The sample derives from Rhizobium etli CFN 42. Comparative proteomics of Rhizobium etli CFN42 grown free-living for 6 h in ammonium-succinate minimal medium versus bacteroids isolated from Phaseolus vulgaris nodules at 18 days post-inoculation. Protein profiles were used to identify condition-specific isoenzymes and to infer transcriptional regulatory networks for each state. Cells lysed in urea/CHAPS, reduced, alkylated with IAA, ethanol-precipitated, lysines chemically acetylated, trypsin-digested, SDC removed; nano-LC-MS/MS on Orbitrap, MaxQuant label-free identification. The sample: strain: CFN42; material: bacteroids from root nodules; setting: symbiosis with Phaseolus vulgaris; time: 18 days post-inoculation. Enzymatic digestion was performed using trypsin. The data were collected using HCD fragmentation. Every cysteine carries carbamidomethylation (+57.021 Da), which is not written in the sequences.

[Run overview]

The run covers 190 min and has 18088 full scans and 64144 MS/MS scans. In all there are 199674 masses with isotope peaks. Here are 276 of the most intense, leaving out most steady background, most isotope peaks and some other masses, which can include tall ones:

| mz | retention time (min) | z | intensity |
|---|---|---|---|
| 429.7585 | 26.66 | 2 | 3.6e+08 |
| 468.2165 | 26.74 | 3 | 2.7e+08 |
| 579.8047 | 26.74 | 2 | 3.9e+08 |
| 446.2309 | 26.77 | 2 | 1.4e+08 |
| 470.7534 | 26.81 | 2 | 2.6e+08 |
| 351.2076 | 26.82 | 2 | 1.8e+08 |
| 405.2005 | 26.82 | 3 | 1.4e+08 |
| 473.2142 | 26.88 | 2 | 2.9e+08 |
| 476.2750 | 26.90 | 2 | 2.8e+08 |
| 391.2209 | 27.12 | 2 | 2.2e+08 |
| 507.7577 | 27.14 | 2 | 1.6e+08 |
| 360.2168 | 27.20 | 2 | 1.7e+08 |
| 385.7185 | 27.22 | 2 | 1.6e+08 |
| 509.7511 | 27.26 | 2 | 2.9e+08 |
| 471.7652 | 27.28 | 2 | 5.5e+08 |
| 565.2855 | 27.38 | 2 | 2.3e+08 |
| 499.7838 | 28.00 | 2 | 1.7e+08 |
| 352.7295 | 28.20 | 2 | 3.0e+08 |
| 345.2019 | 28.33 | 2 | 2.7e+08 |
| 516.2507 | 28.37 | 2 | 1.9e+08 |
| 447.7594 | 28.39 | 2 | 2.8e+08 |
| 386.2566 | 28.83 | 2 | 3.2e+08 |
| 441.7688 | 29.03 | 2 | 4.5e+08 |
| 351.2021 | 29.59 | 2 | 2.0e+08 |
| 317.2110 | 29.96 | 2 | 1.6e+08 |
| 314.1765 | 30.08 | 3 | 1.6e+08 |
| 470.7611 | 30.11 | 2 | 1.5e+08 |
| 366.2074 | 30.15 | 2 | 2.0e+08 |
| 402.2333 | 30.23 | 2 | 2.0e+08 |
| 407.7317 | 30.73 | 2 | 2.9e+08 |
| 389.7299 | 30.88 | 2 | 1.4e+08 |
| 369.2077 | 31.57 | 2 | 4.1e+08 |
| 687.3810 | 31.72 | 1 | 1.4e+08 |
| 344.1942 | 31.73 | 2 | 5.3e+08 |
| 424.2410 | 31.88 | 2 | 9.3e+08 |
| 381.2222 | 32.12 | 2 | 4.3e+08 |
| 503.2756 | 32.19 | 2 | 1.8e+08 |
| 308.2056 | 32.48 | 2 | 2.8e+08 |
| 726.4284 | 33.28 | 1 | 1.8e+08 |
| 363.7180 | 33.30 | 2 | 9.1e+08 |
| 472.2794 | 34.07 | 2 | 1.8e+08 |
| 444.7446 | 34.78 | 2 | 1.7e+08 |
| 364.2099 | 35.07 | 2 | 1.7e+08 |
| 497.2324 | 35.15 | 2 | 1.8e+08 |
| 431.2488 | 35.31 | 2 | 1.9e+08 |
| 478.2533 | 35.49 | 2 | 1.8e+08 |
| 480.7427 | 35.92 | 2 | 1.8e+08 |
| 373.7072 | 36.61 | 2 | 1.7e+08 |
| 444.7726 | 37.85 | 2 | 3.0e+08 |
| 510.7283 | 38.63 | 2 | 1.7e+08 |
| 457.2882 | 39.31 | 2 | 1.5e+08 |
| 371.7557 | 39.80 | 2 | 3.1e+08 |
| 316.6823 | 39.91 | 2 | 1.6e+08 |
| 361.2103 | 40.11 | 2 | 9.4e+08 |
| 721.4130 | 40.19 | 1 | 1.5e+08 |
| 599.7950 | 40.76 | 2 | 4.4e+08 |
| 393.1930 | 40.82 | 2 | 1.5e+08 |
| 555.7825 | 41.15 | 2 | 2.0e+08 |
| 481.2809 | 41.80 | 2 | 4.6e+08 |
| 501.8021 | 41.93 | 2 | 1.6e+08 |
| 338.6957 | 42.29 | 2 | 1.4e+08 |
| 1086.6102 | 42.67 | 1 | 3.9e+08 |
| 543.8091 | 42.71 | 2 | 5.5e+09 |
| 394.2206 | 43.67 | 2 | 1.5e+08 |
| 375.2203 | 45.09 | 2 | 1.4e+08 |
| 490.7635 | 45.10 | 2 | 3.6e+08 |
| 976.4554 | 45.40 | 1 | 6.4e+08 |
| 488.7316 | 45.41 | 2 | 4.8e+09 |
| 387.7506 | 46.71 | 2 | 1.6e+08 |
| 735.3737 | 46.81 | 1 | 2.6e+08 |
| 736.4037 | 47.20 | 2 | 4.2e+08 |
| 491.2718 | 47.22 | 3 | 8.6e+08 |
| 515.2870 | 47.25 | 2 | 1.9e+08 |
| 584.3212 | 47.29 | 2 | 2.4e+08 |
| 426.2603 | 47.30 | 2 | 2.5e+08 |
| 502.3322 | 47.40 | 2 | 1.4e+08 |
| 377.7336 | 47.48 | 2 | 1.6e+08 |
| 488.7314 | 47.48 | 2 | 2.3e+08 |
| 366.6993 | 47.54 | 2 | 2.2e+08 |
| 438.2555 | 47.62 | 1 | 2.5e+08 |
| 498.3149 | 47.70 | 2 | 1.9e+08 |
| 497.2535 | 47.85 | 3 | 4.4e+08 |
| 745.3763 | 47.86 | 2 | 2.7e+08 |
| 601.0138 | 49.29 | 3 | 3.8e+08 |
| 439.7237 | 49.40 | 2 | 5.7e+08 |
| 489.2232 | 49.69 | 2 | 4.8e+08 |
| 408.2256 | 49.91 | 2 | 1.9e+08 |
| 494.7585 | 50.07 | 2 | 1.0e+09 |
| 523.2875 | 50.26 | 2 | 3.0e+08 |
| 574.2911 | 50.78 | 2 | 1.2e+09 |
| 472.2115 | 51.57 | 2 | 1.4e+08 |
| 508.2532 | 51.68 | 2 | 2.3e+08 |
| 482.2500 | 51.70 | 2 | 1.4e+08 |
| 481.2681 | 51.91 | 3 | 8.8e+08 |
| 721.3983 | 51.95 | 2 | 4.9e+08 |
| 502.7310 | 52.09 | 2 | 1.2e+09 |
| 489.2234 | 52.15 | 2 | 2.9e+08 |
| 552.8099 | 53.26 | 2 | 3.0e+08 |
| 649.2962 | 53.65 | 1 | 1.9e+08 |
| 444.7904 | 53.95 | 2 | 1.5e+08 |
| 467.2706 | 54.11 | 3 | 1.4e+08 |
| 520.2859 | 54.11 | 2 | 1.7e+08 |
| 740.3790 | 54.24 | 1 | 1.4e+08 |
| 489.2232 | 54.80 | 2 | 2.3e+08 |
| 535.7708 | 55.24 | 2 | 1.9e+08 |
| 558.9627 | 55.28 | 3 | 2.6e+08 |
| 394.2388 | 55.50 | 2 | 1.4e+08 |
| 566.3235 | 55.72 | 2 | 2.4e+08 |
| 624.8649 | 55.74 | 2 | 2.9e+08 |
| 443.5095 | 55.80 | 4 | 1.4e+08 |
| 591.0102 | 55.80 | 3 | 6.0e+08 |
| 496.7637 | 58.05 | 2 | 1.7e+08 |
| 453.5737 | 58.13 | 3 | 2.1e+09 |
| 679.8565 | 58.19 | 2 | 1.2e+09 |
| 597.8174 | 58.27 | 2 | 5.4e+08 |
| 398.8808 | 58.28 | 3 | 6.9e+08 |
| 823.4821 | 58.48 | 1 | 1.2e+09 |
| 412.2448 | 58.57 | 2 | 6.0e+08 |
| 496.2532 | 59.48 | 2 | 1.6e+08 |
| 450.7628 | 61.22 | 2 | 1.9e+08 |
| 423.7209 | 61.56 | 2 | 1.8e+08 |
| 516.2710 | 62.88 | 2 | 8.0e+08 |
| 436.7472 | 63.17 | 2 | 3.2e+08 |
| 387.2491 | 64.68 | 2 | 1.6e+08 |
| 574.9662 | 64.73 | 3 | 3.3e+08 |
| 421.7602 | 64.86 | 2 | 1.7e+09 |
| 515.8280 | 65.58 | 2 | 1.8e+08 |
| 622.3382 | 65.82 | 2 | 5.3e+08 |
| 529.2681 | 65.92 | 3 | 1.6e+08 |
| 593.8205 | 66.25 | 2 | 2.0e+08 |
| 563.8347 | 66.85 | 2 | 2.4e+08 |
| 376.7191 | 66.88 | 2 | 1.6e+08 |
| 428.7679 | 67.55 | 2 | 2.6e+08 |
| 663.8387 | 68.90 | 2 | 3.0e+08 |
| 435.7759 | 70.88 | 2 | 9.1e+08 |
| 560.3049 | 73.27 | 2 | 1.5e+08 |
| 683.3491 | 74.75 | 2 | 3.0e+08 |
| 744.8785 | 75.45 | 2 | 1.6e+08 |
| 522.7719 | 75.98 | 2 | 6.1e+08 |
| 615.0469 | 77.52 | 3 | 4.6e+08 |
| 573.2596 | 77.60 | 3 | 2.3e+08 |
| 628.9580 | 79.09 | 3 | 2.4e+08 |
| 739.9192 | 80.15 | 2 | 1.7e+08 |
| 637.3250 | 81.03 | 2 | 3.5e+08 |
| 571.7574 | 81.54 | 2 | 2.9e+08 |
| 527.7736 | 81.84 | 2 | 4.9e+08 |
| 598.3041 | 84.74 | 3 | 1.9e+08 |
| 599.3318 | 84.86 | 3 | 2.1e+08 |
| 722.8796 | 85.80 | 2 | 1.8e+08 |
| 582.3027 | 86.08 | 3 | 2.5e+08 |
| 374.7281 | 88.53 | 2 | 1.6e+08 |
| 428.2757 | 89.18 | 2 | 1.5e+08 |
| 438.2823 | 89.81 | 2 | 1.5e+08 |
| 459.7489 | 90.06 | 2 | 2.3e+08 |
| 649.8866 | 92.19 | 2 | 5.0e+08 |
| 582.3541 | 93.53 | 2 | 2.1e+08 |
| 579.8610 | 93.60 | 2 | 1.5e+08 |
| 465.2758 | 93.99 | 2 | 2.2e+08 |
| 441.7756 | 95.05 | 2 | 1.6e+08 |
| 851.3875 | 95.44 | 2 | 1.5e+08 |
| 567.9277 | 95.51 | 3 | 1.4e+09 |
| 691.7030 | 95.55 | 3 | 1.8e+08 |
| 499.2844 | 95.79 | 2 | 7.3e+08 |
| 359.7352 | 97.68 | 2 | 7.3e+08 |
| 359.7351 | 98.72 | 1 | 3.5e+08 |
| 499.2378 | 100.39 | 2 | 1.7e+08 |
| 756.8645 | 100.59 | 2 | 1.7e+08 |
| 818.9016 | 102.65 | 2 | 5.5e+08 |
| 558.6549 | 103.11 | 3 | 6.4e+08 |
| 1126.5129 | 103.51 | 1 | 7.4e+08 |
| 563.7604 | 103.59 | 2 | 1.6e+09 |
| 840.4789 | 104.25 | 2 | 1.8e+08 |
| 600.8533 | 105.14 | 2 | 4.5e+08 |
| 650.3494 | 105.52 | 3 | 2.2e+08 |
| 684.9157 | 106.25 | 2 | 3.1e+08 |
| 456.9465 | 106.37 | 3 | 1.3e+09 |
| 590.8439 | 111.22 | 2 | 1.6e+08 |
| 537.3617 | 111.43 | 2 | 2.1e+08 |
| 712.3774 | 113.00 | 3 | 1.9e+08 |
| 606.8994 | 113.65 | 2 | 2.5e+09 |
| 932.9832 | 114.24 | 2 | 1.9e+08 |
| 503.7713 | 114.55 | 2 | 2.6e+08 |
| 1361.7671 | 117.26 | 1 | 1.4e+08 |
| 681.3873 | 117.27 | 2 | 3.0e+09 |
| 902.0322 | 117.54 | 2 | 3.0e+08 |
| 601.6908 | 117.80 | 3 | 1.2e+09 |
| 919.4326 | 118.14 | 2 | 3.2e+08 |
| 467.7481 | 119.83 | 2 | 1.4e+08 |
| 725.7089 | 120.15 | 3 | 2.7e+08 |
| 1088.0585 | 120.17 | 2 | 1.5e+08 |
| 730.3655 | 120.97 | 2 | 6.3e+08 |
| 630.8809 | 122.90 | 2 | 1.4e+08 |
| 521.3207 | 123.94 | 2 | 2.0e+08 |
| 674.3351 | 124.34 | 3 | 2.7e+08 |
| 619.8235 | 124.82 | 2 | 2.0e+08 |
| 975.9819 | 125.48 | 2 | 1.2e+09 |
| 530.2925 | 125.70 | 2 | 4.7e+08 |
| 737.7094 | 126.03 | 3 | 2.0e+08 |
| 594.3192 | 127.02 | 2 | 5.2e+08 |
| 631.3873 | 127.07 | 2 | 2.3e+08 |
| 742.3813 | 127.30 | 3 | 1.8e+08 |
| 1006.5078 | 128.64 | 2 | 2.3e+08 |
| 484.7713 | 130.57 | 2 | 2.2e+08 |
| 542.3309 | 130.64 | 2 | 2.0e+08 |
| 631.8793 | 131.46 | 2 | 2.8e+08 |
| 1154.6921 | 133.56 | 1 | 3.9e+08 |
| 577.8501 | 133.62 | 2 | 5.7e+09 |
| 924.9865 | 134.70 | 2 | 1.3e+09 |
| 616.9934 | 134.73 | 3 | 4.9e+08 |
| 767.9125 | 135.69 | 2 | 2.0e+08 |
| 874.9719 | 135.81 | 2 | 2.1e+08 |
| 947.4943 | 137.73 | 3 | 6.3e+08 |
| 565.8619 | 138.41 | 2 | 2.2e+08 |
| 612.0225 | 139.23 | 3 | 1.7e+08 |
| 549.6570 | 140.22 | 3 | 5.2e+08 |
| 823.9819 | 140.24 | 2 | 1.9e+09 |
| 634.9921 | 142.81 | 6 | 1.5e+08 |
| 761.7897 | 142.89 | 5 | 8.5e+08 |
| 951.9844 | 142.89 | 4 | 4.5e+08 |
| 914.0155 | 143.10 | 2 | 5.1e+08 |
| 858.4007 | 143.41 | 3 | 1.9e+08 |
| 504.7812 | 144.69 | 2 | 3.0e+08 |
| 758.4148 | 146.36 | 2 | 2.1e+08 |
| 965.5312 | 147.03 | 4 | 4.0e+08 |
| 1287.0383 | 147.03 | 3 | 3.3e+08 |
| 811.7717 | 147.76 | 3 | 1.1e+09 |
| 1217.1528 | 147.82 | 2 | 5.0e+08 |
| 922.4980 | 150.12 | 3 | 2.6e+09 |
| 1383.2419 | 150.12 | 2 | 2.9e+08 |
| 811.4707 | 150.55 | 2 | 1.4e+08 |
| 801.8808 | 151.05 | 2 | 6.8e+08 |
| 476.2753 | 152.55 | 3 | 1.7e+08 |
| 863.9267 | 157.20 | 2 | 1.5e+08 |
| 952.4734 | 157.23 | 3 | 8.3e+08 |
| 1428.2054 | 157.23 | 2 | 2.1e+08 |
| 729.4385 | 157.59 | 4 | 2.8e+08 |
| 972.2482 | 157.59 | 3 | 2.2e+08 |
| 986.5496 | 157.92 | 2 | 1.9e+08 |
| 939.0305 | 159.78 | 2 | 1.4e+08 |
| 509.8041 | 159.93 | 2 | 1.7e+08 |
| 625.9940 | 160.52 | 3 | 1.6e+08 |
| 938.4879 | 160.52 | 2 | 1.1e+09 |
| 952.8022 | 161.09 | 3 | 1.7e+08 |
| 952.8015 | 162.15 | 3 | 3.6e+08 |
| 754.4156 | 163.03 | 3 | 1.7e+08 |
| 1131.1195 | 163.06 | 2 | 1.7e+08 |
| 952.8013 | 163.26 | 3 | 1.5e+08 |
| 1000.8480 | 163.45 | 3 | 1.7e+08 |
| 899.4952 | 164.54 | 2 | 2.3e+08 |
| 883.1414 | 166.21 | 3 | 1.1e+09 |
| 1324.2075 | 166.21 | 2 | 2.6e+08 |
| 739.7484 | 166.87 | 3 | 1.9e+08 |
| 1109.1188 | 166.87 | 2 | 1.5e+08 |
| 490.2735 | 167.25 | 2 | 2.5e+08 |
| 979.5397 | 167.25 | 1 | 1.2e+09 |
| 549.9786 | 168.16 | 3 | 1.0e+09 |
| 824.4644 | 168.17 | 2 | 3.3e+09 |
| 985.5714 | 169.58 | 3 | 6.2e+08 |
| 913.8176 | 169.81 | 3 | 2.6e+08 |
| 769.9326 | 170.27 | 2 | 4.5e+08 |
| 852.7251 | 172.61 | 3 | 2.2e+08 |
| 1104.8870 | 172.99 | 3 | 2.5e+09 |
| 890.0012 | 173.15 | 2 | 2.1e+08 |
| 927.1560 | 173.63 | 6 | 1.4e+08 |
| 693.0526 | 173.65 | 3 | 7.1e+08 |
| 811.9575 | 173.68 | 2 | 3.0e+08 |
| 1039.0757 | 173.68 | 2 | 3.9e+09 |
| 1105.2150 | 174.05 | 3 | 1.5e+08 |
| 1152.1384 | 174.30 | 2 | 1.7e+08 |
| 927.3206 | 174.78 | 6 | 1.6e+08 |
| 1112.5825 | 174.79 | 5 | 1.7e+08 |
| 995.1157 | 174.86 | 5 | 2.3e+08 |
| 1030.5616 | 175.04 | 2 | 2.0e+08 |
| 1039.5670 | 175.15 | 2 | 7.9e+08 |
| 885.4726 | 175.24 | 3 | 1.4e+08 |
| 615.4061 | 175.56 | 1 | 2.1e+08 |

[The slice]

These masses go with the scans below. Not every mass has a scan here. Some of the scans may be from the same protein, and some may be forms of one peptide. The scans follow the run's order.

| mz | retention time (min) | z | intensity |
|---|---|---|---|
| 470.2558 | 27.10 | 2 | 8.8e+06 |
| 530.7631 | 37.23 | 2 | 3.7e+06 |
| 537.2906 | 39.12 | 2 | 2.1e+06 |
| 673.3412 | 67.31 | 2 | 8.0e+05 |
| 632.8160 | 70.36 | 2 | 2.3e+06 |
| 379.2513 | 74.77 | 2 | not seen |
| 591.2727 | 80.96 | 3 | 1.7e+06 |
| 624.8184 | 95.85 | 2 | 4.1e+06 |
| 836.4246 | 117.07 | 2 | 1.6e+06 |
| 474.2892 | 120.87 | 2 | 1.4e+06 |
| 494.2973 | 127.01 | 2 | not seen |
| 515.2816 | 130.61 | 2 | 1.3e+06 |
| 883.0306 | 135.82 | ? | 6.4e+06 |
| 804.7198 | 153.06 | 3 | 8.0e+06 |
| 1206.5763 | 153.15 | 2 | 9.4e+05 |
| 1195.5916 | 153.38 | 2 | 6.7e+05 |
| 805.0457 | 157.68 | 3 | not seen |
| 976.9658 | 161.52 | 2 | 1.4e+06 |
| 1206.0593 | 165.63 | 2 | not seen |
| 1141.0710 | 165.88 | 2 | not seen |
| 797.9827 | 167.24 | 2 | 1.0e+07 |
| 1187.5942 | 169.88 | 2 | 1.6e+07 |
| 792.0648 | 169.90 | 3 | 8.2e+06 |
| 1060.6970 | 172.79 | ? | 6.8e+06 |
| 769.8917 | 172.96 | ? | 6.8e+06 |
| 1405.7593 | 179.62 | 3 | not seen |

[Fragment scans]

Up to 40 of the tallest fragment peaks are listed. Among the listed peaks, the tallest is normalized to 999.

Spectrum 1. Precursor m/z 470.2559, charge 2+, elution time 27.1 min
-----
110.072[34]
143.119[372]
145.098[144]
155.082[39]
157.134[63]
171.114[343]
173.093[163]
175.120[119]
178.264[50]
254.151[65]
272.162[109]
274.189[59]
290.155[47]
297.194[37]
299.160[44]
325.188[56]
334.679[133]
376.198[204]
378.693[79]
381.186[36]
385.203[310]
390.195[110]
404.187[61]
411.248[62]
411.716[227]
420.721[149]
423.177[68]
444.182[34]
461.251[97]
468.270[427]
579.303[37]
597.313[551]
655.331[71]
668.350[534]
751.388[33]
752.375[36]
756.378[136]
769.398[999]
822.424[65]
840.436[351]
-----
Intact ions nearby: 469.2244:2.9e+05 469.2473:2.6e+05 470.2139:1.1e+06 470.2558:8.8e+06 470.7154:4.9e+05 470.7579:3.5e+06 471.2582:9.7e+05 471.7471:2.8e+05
Plausible peptides:
1) VATAEGHVR (0.99)
Ion assignments:
m/z 110.072: immonium H
m/z 143.119: a2+
m/z 145.098: internal-AT-CO
m/z 155.082: internal-AT-H2O
m/z 171.114: b2+
m/z 173.093: internal-AT
m/z 175.120: y1+
m/z 254.151: b3-H2O+
m/z 272.162: b3+
m/z 274.189: y2+
m/z 290.155: y5-H2O++
m/z 299.160: y5++
m/z 325.188: b4-H2O+
m/z 334.679: y6++
m/z 376.198: y7-H2O++
m/z 385.203: y7++
m/z 411.248: y3+
m/z 411.716: y8-H2O++
m/z 420.721: y8++
m/z 461.251: p-H2O++
m/z 468.270: y4+
m/z 579.303: y5-H2O+
m/z 597.313: y5+
m/z 668.350: y6+
m/z 751.388: y7-H2O+
m/z 752.375: y7-NH3+
m/z 769.398: y7+
m/z 822.424: y8-H2O+
m/z 840.436: y8+

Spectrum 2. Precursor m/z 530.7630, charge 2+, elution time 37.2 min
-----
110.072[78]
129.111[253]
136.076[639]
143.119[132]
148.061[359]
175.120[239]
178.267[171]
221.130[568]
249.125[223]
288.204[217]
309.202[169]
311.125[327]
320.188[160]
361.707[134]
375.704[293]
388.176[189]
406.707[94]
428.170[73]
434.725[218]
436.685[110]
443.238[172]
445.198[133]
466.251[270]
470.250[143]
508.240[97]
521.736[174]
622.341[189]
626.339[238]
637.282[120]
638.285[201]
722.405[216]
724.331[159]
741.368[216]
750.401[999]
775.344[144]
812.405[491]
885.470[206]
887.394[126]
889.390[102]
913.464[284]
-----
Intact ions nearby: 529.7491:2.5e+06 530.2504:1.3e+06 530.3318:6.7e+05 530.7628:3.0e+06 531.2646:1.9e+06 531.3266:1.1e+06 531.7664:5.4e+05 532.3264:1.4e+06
Plausible peptides:
1) TFADGVAHSR (0.99)
Ion assignments:
m/z 110.072: immonium H
m/z 175.120: y1+
m/z 221.130: a2+
m/z 249.125: b2+
m/z 406.707: y8++
m/z 470.250: y4+
m/z 626.339: y6+
m/z 741.368: y7+
m/z 812.405: y8+

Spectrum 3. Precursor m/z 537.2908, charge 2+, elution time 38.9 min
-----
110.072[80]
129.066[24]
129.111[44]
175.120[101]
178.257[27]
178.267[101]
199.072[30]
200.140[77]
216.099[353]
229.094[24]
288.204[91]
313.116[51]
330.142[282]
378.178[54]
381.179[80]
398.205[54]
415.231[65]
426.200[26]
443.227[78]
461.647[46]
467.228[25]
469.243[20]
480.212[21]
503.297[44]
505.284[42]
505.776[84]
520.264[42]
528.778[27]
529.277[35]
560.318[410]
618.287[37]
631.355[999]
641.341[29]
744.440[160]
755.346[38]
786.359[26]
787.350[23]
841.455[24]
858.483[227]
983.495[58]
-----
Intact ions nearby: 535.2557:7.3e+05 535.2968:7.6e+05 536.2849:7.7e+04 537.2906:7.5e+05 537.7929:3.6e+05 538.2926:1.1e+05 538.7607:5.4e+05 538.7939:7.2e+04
Plausible peptides:
1) TNNIAGGAVTR (0.99)
Ion assignments:
m/z 129.066: internal-AG
m/z 175.120: y1+
m/z 199.072: b2-NH3+
m/z 216.099: b2+
m/z 229.094: internal-NN
m/z 313.116: b3-NH3+
m/z 330.142: b3+
m/z 415.231: a4+
m/z 426.200: b4-NH3+
m/z 443.227: b4+
m/z 503.297: y5+
m/z 528.778: p-NH3++
m/z 529.277: p-NH3++ isotope
m/z 560.318: y6+
m/z 631.355: y7+
m/z 744.440: y8+
m/z 841.455: y9-NH3+
m/z 858.483: y9+

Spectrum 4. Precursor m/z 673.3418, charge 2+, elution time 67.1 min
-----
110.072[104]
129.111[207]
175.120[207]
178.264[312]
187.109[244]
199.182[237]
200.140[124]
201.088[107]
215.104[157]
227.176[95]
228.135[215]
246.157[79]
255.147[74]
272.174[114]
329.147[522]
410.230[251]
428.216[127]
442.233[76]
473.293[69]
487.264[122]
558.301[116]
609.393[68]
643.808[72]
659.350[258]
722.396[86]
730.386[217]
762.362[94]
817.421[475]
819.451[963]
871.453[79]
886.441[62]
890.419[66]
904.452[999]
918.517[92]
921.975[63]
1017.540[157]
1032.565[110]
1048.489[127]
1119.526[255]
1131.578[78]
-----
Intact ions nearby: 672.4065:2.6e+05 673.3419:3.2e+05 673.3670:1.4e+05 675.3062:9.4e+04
Plausible peptides:
1) DVNLSSATASQPR (0.99)
Ion assignments:
m/z 175.120: y1+
m/z 187.109: a2+
m/z 200.140: internal-NL-CO
m/z 215.104: b2+
m/z 228.135: internal-NL
m/z 255.147: y2-NH3+
m/z 272.174: y2+
m/z 329.147: b3+
m/z 442.233: b4+
m/z 487.264: y4+
m/z 558.301: y5+
m/z 659.350: y6+
m/z 730.386: y7+
m/z 817.421: y8+
m/z 886.441: y9-H2O+
m/z 904.452: y9+
m/z 1017.540: y10+
m/z 1131.578: y11+

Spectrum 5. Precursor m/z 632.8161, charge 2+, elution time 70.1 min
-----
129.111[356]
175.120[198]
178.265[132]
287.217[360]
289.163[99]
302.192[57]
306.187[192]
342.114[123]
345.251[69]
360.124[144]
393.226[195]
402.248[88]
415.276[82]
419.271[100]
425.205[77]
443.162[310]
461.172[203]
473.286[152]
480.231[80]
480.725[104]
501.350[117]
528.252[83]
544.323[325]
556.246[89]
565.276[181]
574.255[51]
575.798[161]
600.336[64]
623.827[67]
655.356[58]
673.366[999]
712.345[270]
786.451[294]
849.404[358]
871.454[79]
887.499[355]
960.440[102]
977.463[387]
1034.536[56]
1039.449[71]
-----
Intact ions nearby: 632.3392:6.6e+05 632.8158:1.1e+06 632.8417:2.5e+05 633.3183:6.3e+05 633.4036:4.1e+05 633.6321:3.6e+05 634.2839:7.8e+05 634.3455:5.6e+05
Plausible peptides:
1) ETM[Oxidation]TIEAAINR (0.99)
Ion assignments:
m/z 175.120: y1+
m/z 289.163: y2+
m/z 360.124: b3-H2O+
m/z 402.248: y3+
m/z 461.172: b4-H2O+
m/z 473.286: y4+
m/z 544.323: y5+
m/z 574.255: b5-H2O+
m/z 655.356: y6-H2O+
m/z 673.366: y6+
m/z 786.451: y7+
m/z 887.499: y8+
m/z 1034.536: y9+

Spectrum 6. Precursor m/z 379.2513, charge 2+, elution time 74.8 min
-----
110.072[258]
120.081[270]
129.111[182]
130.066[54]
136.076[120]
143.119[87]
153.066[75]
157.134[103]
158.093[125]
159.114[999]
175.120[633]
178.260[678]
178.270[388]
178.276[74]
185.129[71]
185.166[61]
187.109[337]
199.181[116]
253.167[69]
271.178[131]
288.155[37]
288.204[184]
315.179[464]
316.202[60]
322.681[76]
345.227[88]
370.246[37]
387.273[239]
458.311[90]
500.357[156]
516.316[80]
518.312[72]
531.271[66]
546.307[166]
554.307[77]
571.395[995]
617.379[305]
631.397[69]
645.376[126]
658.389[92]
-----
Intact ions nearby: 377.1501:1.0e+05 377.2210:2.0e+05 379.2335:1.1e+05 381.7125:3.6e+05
Plausible peptides:
1) LIGSVLR (0.40)
2) something else (0.60)
Ion assignments:
m/z 158.093: y1-NH3+
m/z 175.120: y1+
m/z 199.181: a2+
m/z 271.178: y2-NH3+
m/z 288.204: y2+
m/z 370.246: p-H2O++
m/z 387.273: y3+

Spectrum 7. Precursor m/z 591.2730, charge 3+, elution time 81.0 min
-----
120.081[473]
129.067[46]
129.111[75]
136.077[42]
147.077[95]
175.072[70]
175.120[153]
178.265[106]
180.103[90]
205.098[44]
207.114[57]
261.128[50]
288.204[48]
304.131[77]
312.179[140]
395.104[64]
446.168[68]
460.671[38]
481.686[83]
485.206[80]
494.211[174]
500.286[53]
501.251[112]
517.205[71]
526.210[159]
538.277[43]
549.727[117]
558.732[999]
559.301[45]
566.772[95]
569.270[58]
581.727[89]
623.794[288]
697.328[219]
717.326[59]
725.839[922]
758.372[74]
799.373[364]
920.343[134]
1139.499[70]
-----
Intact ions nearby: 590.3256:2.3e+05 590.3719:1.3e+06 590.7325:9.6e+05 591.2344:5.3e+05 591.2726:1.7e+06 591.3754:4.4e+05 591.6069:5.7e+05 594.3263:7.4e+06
Plausible peptides:
1) SSFGFNMGSYRPEHR (0.99)
Ion assignments:
m/z 120.081: immonium F
m/z 136.077: immonium Y
m/z 147.077: a2+
m/z 175.072: b2+
m/z 175.120: y1+
m/z 205.098: internal-FG
m/z 261.128: y4-NH3++
m/z 304.131: b3-H2O+
m/z 312.179: y2+
m/z 501.251: y8++
m/z 538.277: y4+
m/z 566.772: y9++
m/z 623.794: y10++
m/z 697.328: y11++
m/z 717.326: y12-NH3++
m/z 725.839: y12++
m/z 799.373: y13++

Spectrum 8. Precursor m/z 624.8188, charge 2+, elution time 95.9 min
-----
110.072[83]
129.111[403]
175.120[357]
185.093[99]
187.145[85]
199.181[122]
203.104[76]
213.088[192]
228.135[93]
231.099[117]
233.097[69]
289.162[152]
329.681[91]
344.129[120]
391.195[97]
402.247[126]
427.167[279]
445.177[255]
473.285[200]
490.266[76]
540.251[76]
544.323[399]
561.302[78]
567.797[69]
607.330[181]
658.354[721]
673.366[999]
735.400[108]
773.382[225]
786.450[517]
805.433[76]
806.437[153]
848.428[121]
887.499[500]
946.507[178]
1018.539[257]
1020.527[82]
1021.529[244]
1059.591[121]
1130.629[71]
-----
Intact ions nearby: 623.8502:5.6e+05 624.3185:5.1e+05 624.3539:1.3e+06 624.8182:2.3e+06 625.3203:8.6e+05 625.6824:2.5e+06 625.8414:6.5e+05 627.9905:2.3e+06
Against scan 5, this peptide measures about 15.99 Da lighter. Shared peaks include that scan's y1+, y2+, y3+, y4+, y5+, y6+, y7+ and y8+. Shifted by that mass: that scan's y9+ to 1018.539.
Plausible peptides:
1) ETMTIEAAINR (0.99)
Ion assignments:
m/z 175.120: y1+
m/z 203.104: a2+
m/z 213.088: b2-H2O+
m/z 228.135: internal-IN
m/z 231.099: b2+
m/z 233.097: internal-TM
m/z 289.162: y2+
m/z 344.129: b3-H2O+
m/z 402.247: y3+
m/z 445.177: b4-H2O+
m/z 473.285: y4+
m/z 544.323: y5+
m/z 673.366: y6+
m/z 786.450: y7+
m/z 887.499: y8+
m/z 1018.539: y9+

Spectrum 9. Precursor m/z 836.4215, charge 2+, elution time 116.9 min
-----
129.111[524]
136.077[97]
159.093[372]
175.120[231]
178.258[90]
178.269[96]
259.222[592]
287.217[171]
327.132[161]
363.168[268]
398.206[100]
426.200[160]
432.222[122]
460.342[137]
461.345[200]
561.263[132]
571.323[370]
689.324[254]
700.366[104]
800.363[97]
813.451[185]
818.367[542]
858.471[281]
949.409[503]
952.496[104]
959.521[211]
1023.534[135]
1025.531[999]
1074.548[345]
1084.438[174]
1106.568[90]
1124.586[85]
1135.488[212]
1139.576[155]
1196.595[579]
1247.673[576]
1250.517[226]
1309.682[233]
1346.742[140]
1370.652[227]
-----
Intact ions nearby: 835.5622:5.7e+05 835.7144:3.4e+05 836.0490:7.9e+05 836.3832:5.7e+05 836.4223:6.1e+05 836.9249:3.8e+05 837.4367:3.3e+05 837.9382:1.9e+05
Plausible peptides:
1) YAQLGNPDLEPEIGR (0.99)
Ion assignments:
m/z 136.077: immonium Y
m/z 175.120: y1+
m/z 327.132: internal-NPD
m/z 363.168: b3+
m/z 571.323: y5+
m/z 700.366: y6+
m/z 813.451: y7+
m/z 1025.531: y9+
m/z 1139.576: y10+
m/z 1196.595: y11+
m/z 1309.682: y12+

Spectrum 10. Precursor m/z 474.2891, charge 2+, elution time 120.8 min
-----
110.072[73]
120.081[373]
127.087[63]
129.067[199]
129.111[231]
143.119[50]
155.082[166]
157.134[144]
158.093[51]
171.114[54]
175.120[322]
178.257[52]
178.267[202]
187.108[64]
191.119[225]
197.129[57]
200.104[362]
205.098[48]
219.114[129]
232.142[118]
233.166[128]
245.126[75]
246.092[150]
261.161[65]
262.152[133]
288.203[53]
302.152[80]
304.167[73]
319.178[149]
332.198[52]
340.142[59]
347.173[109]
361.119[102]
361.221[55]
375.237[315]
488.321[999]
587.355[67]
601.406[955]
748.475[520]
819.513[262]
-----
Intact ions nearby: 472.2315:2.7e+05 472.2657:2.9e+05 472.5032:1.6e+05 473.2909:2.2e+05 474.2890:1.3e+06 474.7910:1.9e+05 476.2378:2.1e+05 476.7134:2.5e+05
Plausible peptides:
1) GAAFILLSR (0.99)
Ion assignments:
m/z 120.081: immonium F
m/z 129.067: b2+
m/z 158.093: y1-NH3+
m/z 175.120: y1+
m/z 191.119: internal-AF-CO
m/z 200.104: b3+
m/z 219.114: internal-AF
m/z 233.166: internal-FI-CO
m/z 245.126: y2-NH3+
m/z 261.161: internal-FI
m/z 262.152: y2+
m/z 319.178: a4+
m/z 332.198: internal-AFI
m/z 347.173: b4+
m/z 375.237: y3+
m/z 488.321: y4+
m/z 601.406: y5+
m/z 748.475: y6+
m/z 819.513: y7+

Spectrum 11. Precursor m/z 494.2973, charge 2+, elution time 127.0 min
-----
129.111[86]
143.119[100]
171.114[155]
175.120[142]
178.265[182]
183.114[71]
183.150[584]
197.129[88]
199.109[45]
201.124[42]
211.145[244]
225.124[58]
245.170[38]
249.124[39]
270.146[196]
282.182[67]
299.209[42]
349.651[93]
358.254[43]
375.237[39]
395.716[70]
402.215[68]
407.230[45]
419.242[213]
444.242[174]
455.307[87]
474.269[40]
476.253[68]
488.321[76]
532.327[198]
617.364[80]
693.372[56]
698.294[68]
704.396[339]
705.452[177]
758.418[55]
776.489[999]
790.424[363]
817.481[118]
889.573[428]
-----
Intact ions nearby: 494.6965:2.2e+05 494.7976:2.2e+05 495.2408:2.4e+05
Plausible peptides:
1) [Acetyl]-KLELSLSR (0.45)
2) EIKELISR (0.20)
3) K[Acetyl]LELSLSR (0.10)
4) something else (0.25)
Ion assignments under the best match:
m/z 143.119: a1+
m/z 171.114: b1+
m/z 175.120: y1+
m/z 375.237: y3+
m/z 704.396: y6+
m/z 817.481: y7+

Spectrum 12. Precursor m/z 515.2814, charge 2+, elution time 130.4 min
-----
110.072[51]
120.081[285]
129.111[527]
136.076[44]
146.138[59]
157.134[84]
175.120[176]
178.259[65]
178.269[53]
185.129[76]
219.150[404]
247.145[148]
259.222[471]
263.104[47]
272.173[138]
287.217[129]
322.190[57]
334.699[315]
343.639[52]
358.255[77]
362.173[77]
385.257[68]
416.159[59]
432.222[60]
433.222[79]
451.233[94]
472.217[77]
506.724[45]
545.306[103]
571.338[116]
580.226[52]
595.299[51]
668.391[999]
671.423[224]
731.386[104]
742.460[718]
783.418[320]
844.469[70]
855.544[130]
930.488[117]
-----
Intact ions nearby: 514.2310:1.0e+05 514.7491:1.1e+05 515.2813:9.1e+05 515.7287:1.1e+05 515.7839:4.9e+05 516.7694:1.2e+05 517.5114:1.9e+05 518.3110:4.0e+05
Plausible peptides:
1) VFDPWLPR (0.99)
Ion assignments:
m/z 120.081: immonium F
m/z 175.120: y1+
m/z 219.150: a2+
m/z 247.145: b2+
m/z 263.104: internal-FD
m/z 272.173: y2+
m/z 334.699: y5++
m/z 362.173: b3+
m/z 385.257: y3+
m/z 571.338: y4+
m/z 668.391: y5+
m/z 783.418: y6+
m/z 930.488: y7+

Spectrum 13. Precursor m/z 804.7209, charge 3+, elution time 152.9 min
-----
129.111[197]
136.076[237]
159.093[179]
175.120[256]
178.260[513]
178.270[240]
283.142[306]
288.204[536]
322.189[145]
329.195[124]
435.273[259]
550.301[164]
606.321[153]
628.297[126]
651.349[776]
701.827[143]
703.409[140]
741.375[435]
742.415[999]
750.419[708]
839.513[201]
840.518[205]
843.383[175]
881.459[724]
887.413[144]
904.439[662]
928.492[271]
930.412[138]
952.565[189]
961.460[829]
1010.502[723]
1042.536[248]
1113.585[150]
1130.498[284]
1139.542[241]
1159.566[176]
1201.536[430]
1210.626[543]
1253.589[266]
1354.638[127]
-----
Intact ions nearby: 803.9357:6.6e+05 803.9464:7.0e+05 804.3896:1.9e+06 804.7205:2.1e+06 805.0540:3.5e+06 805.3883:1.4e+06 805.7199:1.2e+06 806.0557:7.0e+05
Plausible peptides:
1) QDRPMLYGPTNEEMVTDIFR (0.99)
Ion assignments:
m/z 136.076: immonium Y
m/z 175.120: y1+
m/z 322.189: y2+
m/z 435.273: y3+
m/z 550.301: y4+
m/z 651.349: y5+
m/z 701.827: b12++
m/z 741.375: b6+
m/z 750.419: y6+
m/z 881.459: y7+
m/z 887.413: b7-NH3+
m/z 904.439: b7+
m/z 961.460: b8+
m/z 1010.502: y8+
m/z 1139.542: y9+
m/z 1159.566: b10+
m/z 1253.589: y10+
m/z 1354.638: y11+

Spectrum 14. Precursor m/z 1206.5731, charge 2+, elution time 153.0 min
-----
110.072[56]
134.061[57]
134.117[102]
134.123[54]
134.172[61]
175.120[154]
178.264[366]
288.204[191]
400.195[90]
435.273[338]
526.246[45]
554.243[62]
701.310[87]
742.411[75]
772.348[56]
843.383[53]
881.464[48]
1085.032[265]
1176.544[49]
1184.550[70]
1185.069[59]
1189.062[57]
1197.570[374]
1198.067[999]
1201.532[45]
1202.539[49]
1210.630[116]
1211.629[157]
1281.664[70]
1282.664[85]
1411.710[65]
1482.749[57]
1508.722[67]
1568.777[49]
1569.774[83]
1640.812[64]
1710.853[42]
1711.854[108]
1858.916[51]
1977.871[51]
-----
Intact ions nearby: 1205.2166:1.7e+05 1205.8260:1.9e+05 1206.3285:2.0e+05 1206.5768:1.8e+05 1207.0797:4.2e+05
Same neutral mass as scan 13, in a different charge state and at about the same time. Recurring here: scan 13's y1+, y3+ and y7+.
Plausible peptides:
1) QDRPMLYGPTNEEMVTDIFR (0.90)
Ion assignments:
m/z 175.120: y1+
m/z 400.195: b3+
m/z 435.273: y3+
m/z 881.464: y7+
m/z 1085.032: y18++
m/z 1197.570: p-H2O++
m/z 1198.067: p-NH3++
m/z 1508.722: y13+
m/z 1977.871: b17+

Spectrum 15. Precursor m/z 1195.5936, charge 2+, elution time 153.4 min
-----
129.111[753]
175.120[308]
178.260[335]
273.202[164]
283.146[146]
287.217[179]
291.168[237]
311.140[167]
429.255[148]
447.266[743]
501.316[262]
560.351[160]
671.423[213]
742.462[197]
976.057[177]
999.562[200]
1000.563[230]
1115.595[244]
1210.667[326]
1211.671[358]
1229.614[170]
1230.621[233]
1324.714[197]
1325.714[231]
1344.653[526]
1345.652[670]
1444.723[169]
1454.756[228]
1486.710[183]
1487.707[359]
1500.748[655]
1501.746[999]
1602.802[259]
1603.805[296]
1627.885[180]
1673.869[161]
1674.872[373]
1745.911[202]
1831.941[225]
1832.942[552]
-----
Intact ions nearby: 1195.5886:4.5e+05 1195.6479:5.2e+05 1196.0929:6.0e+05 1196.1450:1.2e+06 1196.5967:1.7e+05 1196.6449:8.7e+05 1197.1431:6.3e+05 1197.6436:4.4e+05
Plausible peptides:
1) AGAIELSM[Oxidation]PTLQSAELWQESGR (0.55)
2) SGYLTEAANRGIPLPEAMEQSR (0.05)
3) AGAIELSM[Oxidation]TPLQSAELWQESGR (0.05)
4) something else (0.35)
Ion assignments under the best match:
m/z 175.120: y1+
m/z 1486.710: y13-H2O+
m/z 1487.707: y13-NH3+

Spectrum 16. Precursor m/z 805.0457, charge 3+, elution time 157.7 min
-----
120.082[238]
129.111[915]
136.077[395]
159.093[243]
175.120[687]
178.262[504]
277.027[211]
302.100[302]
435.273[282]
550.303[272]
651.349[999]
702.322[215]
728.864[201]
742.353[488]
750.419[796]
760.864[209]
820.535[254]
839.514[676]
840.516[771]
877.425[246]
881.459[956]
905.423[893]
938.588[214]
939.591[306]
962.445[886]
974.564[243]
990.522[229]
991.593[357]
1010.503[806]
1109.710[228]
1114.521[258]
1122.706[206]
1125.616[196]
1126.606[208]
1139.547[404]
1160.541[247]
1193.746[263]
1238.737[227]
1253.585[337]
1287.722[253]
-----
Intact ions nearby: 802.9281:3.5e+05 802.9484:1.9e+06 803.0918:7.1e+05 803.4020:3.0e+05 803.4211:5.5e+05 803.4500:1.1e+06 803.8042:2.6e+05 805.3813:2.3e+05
Against scan 13, this peptide measures about 0.97 Da heavier. Recurring here: that scan's y3+, y4+, y5+, y6+, y7+, y8+, y9+ and y10+. Shifted by that mass, divided by the ion's charge: scan 13's b6+ to 742.353, b7+ to 905.423, b8+ to 962.445, b10+ to 1160.541, b12++ to 702.322.
Plausible peptides:
1) Q[Deamidated]DRPMLYGPTNEEMVTDIFR (0.95)
Ion assignments:
m/z 120.082: immonium F
m/z 136.077: immonium Y
m/z 175.120: y1+
m/z 435.273: y3+
m/z 550.303: y4+
m/z 651.349: y5+
m/z 702.322: b12++
m/z 742.353: b6+
m/z 750.419: y6+
m/z 877.425: a7+
m/z 881.459: y7+
m/z 905.423: b7+
m/z 962.445: b8+
m/z 1010.503: y8+
m/z 1139.547: y9+
m/z 1160.541: b10+
m/z 1253.585: y10+

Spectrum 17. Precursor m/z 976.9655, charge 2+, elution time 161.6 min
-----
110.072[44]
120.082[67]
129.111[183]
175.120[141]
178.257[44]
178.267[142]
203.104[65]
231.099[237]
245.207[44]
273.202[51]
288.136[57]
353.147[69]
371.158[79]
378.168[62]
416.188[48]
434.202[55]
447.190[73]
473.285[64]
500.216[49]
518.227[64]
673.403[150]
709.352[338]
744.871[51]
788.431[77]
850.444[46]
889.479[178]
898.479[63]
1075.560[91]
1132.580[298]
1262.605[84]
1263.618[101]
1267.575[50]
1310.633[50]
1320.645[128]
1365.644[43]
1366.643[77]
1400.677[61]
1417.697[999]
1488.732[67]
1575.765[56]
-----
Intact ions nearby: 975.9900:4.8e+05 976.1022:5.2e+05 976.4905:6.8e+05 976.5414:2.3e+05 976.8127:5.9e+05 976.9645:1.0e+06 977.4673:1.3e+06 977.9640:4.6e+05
Plausible peptides:
1) TEFSAPGMGWTDSIANLR (0.99)
Ion assignments:
m/z 120.082: immonium F
m/z 175.120: y1+
m/z 203.104: a2+
m/z 231.099: b2+
m/z 288.136: internal-WT
m/z 378.168: b3+
m/z 447.190: b4-H2O+
m/z 473.285: y4+
m/z 518.227: b5-H2O+
m/z 673.403: y6+
m/z 709.352: y13++
m/z 744.871: y14++
m/z 788.431: y7+
m/z 889.479: y8+
m/z 1075.560: y9+
m/z 1132.580: y10+
m/z 1263.618: y11+
m/z 1320.645: y12+
m/z 1400.677: y13-NH3+
m/z 1417.697: y13+
m/z 1488.732: y14+
m/z 1575.765: y15+

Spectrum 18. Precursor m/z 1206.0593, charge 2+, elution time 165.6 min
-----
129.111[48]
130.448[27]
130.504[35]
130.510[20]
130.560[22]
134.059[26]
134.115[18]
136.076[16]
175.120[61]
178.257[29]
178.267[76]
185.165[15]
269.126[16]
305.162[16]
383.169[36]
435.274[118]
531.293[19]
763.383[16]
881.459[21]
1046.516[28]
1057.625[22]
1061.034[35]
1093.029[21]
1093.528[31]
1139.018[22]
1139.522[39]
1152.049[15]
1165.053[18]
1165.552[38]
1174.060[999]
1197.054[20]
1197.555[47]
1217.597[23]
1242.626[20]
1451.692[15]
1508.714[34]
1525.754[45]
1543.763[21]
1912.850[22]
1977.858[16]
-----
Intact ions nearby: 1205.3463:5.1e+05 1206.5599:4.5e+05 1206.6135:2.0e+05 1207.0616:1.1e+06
Relative to scan 14, the neutral mass is about 1.03 Da lighter. The peaks in common include that scan's y1+, y3+, y7+ and y13+.
Plausible peptides:
1) [Gln->pyro-Glu]-QDRPM[Oxidation]LYGPTNEEMVTDIFR (0.90)
Ion assignments:
m/z 136.076: immonium Y
m/z 175.120: y1+
m/z 305.162: y2-NH3+
m/z 383.169: b3+
m/z 435.274: y3+
m/z 881.459: y7+
m/z 1061.034: y18-CH4SO++
m/z 1093.029: y18++
m/z 1093.528: y18++ isotope
m/z 1174.060: p-CH4SO++
m/z 1197.054: p-H2O++
m/z 1197.555: p-NH3++
m/z 1451.692: y12+
m/z 1508.714: y13+
m/z 1912.850: b17-CH4SO+

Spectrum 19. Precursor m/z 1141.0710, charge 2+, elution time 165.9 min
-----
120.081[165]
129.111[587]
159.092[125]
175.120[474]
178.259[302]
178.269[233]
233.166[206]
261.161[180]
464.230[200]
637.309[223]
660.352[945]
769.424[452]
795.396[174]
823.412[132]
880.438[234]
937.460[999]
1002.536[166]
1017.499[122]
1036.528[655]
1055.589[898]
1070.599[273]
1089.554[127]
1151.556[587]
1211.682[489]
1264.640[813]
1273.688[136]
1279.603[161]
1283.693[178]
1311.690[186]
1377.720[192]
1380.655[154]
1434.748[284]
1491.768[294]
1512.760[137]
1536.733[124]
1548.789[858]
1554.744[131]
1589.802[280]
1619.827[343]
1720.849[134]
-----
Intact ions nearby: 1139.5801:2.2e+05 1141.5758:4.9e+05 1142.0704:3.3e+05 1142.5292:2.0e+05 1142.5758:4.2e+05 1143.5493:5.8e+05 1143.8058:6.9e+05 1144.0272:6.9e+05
Plausible peptides:
1) LFANDTAGGGILDVGGYPVSMAR (0.99)
Ion assignments:
m/z 120.081: immonium F
m/z 175.120: y1+
m/z 233.166: a2+
m/z 261.161: b2+
m/z 464.230: y4+
m/z 660.352: y6+
m/z 823.412: y7+
m/z 880.438: y8+
m/z 937.460: y9+
m/z 1017.499: b11+
m/z 1036.528: y10+
m/z 1151.556: y11+
m/z 1264.640: y12+
m/z 1377.720: y13+
m/z 1434.748: y14+
m/z 1491.768: y15+
m/z 1548.789: y16+
m/z 1619.827: y17+

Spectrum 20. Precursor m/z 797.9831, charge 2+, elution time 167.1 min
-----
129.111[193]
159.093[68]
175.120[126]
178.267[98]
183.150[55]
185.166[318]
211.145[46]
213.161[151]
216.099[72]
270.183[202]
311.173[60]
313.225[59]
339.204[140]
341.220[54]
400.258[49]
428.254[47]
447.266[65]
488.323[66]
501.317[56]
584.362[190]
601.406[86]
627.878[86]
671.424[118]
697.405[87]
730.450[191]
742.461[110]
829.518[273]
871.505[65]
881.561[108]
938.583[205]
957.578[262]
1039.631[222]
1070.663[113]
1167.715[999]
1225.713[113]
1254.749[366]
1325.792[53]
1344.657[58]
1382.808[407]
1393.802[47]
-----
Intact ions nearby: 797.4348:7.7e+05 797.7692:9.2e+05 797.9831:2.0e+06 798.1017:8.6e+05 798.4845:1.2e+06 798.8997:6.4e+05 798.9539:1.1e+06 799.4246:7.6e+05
Plausible peptides:
1) LVGASPLQVELSLIR (0.99)
Ion assignments:
m/z 175.120: y1+
m/z 183.150: internal-PL-CO
m/z 185.166: a2+
m/z 211.145: internal-PL
m/z 213.161: b2+
m/z 216.099: internal-GAS
m/z 270.183: b3+
m/z 313.225: a4+
m/z 339.204: internal-PLQ
m/z 341.220: b4+
m/z 400.258: a5+
m/z 428.254: b5+
m/z 488.323: y4+
m/z 584.362: y10++
m/z 601.406: y5+
m/z 627.878: y11++
m/z 730.450: y6+
m/z 829.518: y7+
m/z 957.578: y8+
m/z 1070.663: y9+
m/z 1167.715: y10+
m/z 1254.749: y11+
m/z 1325.792: y12+
m/z 1382.808: y13+
Probable second peptide in the scan: TTPAWTGPLGVLINR, charge 2, m/z 798.45; its peaks: y6+ 671.424, y8+ 881.561, y9+ 938.583, y10+ 1039.631, y11+ 1225.713, y13+ 1393.802

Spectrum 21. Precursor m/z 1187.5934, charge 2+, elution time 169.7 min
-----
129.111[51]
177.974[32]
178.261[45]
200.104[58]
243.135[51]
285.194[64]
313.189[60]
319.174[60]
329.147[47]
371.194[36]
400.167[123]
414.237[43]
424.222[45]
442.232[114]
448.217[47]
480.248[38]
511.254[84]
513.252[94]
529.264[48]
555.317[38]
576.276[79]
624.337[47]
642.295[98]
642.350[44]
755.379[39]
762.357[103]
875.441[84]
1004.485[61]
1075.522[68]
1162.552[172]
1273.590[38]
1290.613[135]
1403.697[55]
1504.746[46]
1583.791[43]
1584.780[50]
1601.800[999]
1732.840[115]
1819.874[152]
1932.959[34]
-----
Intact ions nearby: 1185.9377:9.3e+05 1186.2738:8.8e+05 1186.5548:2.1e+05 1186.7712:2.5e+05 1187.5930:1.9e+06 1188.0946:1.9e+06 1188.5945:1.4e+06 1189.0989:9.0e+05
Plausible peptides:
1) AGAIELSMPTLQSAELWQESGR (0.99)
Ion assignments:
m/z 200.104: b3+
m/z 243.135: internal-IE
m/z 285.194: a4+
m/z 313.189: b4+
m/z 319.174: y3+
m/z 371.194: internal-GAIE
m/z 414.237: a5+
m/z 424.222: b5-H2O+
m/z 442.232: b5+
m/z 448.217: y4+
m/z 555.317: b6+
m/z 576.276: y5+
m/z 624.337: b7-H2O+
m/z 642.350: b7+
m/z 755.379: b8-H2O+
m/z 762.357: y6+
m/z 875.441: y7+
m/z 1004.485: y8+
m/z 1075.522: y9+
m/z 1162.552: y10+
m/z 1273.590: y11-NH3+
m/z 1290.613: y11+
m/z 1403.697: y12+
m/z 1504.746: y13+
m/z 1583.791: y14-H2O+
m/z 1584.780: y14-NH3+
m/z 1601.800: y14+
m/z 1732.840: y15+
m/z 1819.874: y16+
m/z 1932.959: y17+

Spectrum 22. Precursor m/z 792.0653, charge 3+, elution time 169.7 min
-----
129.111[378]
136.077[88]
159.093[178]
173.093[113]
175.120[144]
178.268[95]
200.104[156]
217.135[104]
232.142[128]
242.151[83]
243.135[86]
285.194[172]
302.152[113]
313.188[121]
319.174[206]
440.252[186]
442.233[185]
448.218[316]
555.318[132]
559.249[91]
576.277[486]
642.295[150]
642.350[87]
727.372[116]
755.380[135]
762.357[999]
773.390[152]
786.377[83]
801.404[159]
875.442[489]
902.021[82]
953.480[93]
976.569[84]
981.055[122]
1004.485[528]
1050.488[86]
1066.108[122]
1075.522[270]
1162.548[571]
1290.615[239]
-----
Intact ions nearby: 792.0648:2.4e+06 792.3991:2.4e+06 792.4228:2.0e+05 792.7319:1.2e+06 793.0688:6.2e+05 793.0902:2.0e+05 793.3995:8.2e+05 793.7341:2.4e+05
The same neutral mass as scan 21, in a different charge state and at about the same time. Shared peaks include that scan's y4+, y5+, y6+, y7+, y8+, y9+, y10+ and y11+.
Plausible peptides:
1) AGAIELSMPTLQSAELWQESGR (0.99)
Ion assignments:
m/z 159.093: immonium W
m/z 175.120: y1+
m/z 200.104: b3+
m/z 232.142: y2+
m/z 242.151: internal-LQ
m/z 243.135: internal-IE
m/z 285.194: a4+
m/z 313.188: b4+
m/z 319.174: y3+
m/z 440.252: internal-PTLQ
m/z 442.233: b5+
m/z 448.218: y4+
m/z 555.318: b6+
m/z 559.249: y5-NH3+
m/z 576.277: y5+
m/z 642.350: b7+
m/z 755.380: b8-H2O+
m/z 762.357: y6+
m/z 773.390: b8+
m/z 801.404: y14++
m/z 875.442: y7+
m/z 953.480: b10-H2O+
m/z 1004.485: y8+
m/z 1075.522: y9+
m/z 1162.548: y10+
m/z 1290.615: y11+

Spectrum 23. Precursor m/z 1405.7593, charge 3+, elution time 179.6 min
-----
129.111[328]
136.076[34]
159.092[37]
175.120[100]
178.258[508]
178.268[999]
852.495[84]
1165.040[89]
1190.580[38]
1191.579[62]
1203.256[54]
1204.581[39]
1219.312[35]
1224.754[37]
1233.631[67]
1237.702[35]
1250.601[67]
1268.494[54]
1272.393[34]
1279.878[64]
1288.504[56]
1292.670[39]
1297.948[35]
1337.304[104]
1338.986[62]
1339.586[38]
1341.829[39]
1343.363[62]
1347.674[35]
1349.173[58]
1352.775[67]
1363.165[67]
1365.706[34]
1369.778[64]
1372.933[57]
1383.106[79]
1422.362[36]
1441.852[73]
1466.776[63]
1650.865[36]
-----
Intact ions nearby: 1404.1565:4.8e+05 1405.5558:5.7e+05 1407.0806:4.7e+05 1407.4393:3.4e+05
Plausible peptides: unassigned

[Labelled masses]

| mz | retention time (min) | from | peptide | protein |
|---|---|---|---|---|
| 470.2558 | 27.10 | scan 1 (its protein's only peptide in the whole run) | VATAEGHVR | moaC (rests on one peptide) |
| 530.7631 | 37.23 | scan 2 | TFADGVAHSR | Probable oxidoreductase protein (Q2K271) |
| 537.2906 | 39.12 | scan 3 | TNNIAGGAVTR | Probable oxidoreductase protein (Q2K271) |
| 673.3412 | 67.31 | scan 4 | DVNLSSATASQPR | Probable outer membrane iron receptor protein (Q2K5P3) |
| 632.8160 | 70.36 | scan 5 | ETM[Oxidation]TIEAAINR | proS |
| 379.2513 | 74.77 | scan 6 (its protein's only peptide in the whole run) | LIGSVLR (only a guess) | Uncharacterized protein (Q2JY95), if the peptide is right (rests on one peptide) |
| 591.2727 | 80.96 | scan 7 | SSFGFNMGSYRPEHR | Probable oxidoreductase protein (Q2K271) |
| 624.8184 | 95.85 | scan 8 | ETMTIEAAINR | proS |
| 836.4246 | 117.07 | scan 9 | YAQLGNPDLEPEIGR | Probable outer membrane iron receptor protein (Q2K5P3) |
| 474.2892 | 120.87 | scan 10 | GAAFILLSR | Probable phosphoglycerate oxidoreductase protein (Q2K273) |
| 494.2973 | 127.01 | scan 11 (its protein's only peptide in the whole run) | [Acetyl]-KLELSLSR (only a guess) | Putative transcriptional regulator protein, DeoR family (B3Q458), if the peptide is right (rests on one peptide) |
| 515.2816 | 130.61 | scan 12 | VFDPWLPR | Probable phosphoglycerate oxidoreductase protein (Q2K273) |
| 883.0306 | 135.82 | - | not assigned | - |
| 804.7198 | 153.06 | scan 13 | QDRPMLYGPTNEEMVTDIFR | proS |
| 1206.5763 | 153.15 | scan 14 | QDRPMLYGPTNEEMVTDIFR | proS |
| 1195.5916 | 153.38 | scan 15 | AGAIELSM[Oxidation]PTLQSAELWQESGR (uncertain) | proS, if the peptide is right |
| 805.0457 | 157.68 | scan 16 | Q[Deamidated]DRPMLYGPTNEEMVTDIFR | proS |
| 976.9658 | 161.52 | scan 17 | TEFSAPGMGWTDSIANLR | Probable oxidoreductase protein (Q2K271) |
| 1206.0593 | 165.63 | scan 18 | [Gln->pyro-Glu]-QDRPM[Oxidation]LYGPTNEEMVTDIFR | proS |
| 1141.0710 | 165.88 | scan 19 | LFANDTAGGGILDVGGYPVSMAR | Probable oxidoreductase protein (Q2K271) |
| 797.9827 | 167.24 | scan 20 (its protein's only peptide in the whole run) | LVGASPLQVELSLIR | metAA (rests on one peptide) |
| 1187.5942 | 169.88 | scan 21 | AGAIELSMPTLQSAELWQESGR | proS |
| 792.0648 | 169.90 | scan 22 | AGAIELSMPTLQSAELWQESGR | proS |
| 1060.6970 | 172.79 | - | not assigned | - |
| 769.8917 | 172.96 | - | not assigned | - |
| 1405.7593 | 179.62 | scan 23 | not assigned | - |

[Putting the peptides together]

- Scans 2, 3, 7, 17 and 19: 5 peptides of Probable oxidoreductase protein (RHE_PB00146, Q2K271). These scans cover residues 20-29, 153-190, 311-328 and 350-360 of its 667 residues.
- Scans 4 and 9: 2 peptides of Probable outer membrane iron receptor protein (RHE_CH03076, Q2K5P3). These scans cover residues 529-543 and 722-734 of its 752 residues.
- Scans 5, 8, 13, 14, 16, 18, 21 and 22: 3 peptides of Proline--tRNA ligase (proS, Q2K9R4). These scans cover residues 64-85, 100-119 and 427-437 of its 440 residues. Scan 15 may belong here too.
- Scans 10 and 12: 2 peptides of Probable phosphoglycerate oxidoreductase protein (RHE_PB00144, Q2K273). These scans cover residues 182-189 and 237-245 of its 343 residues.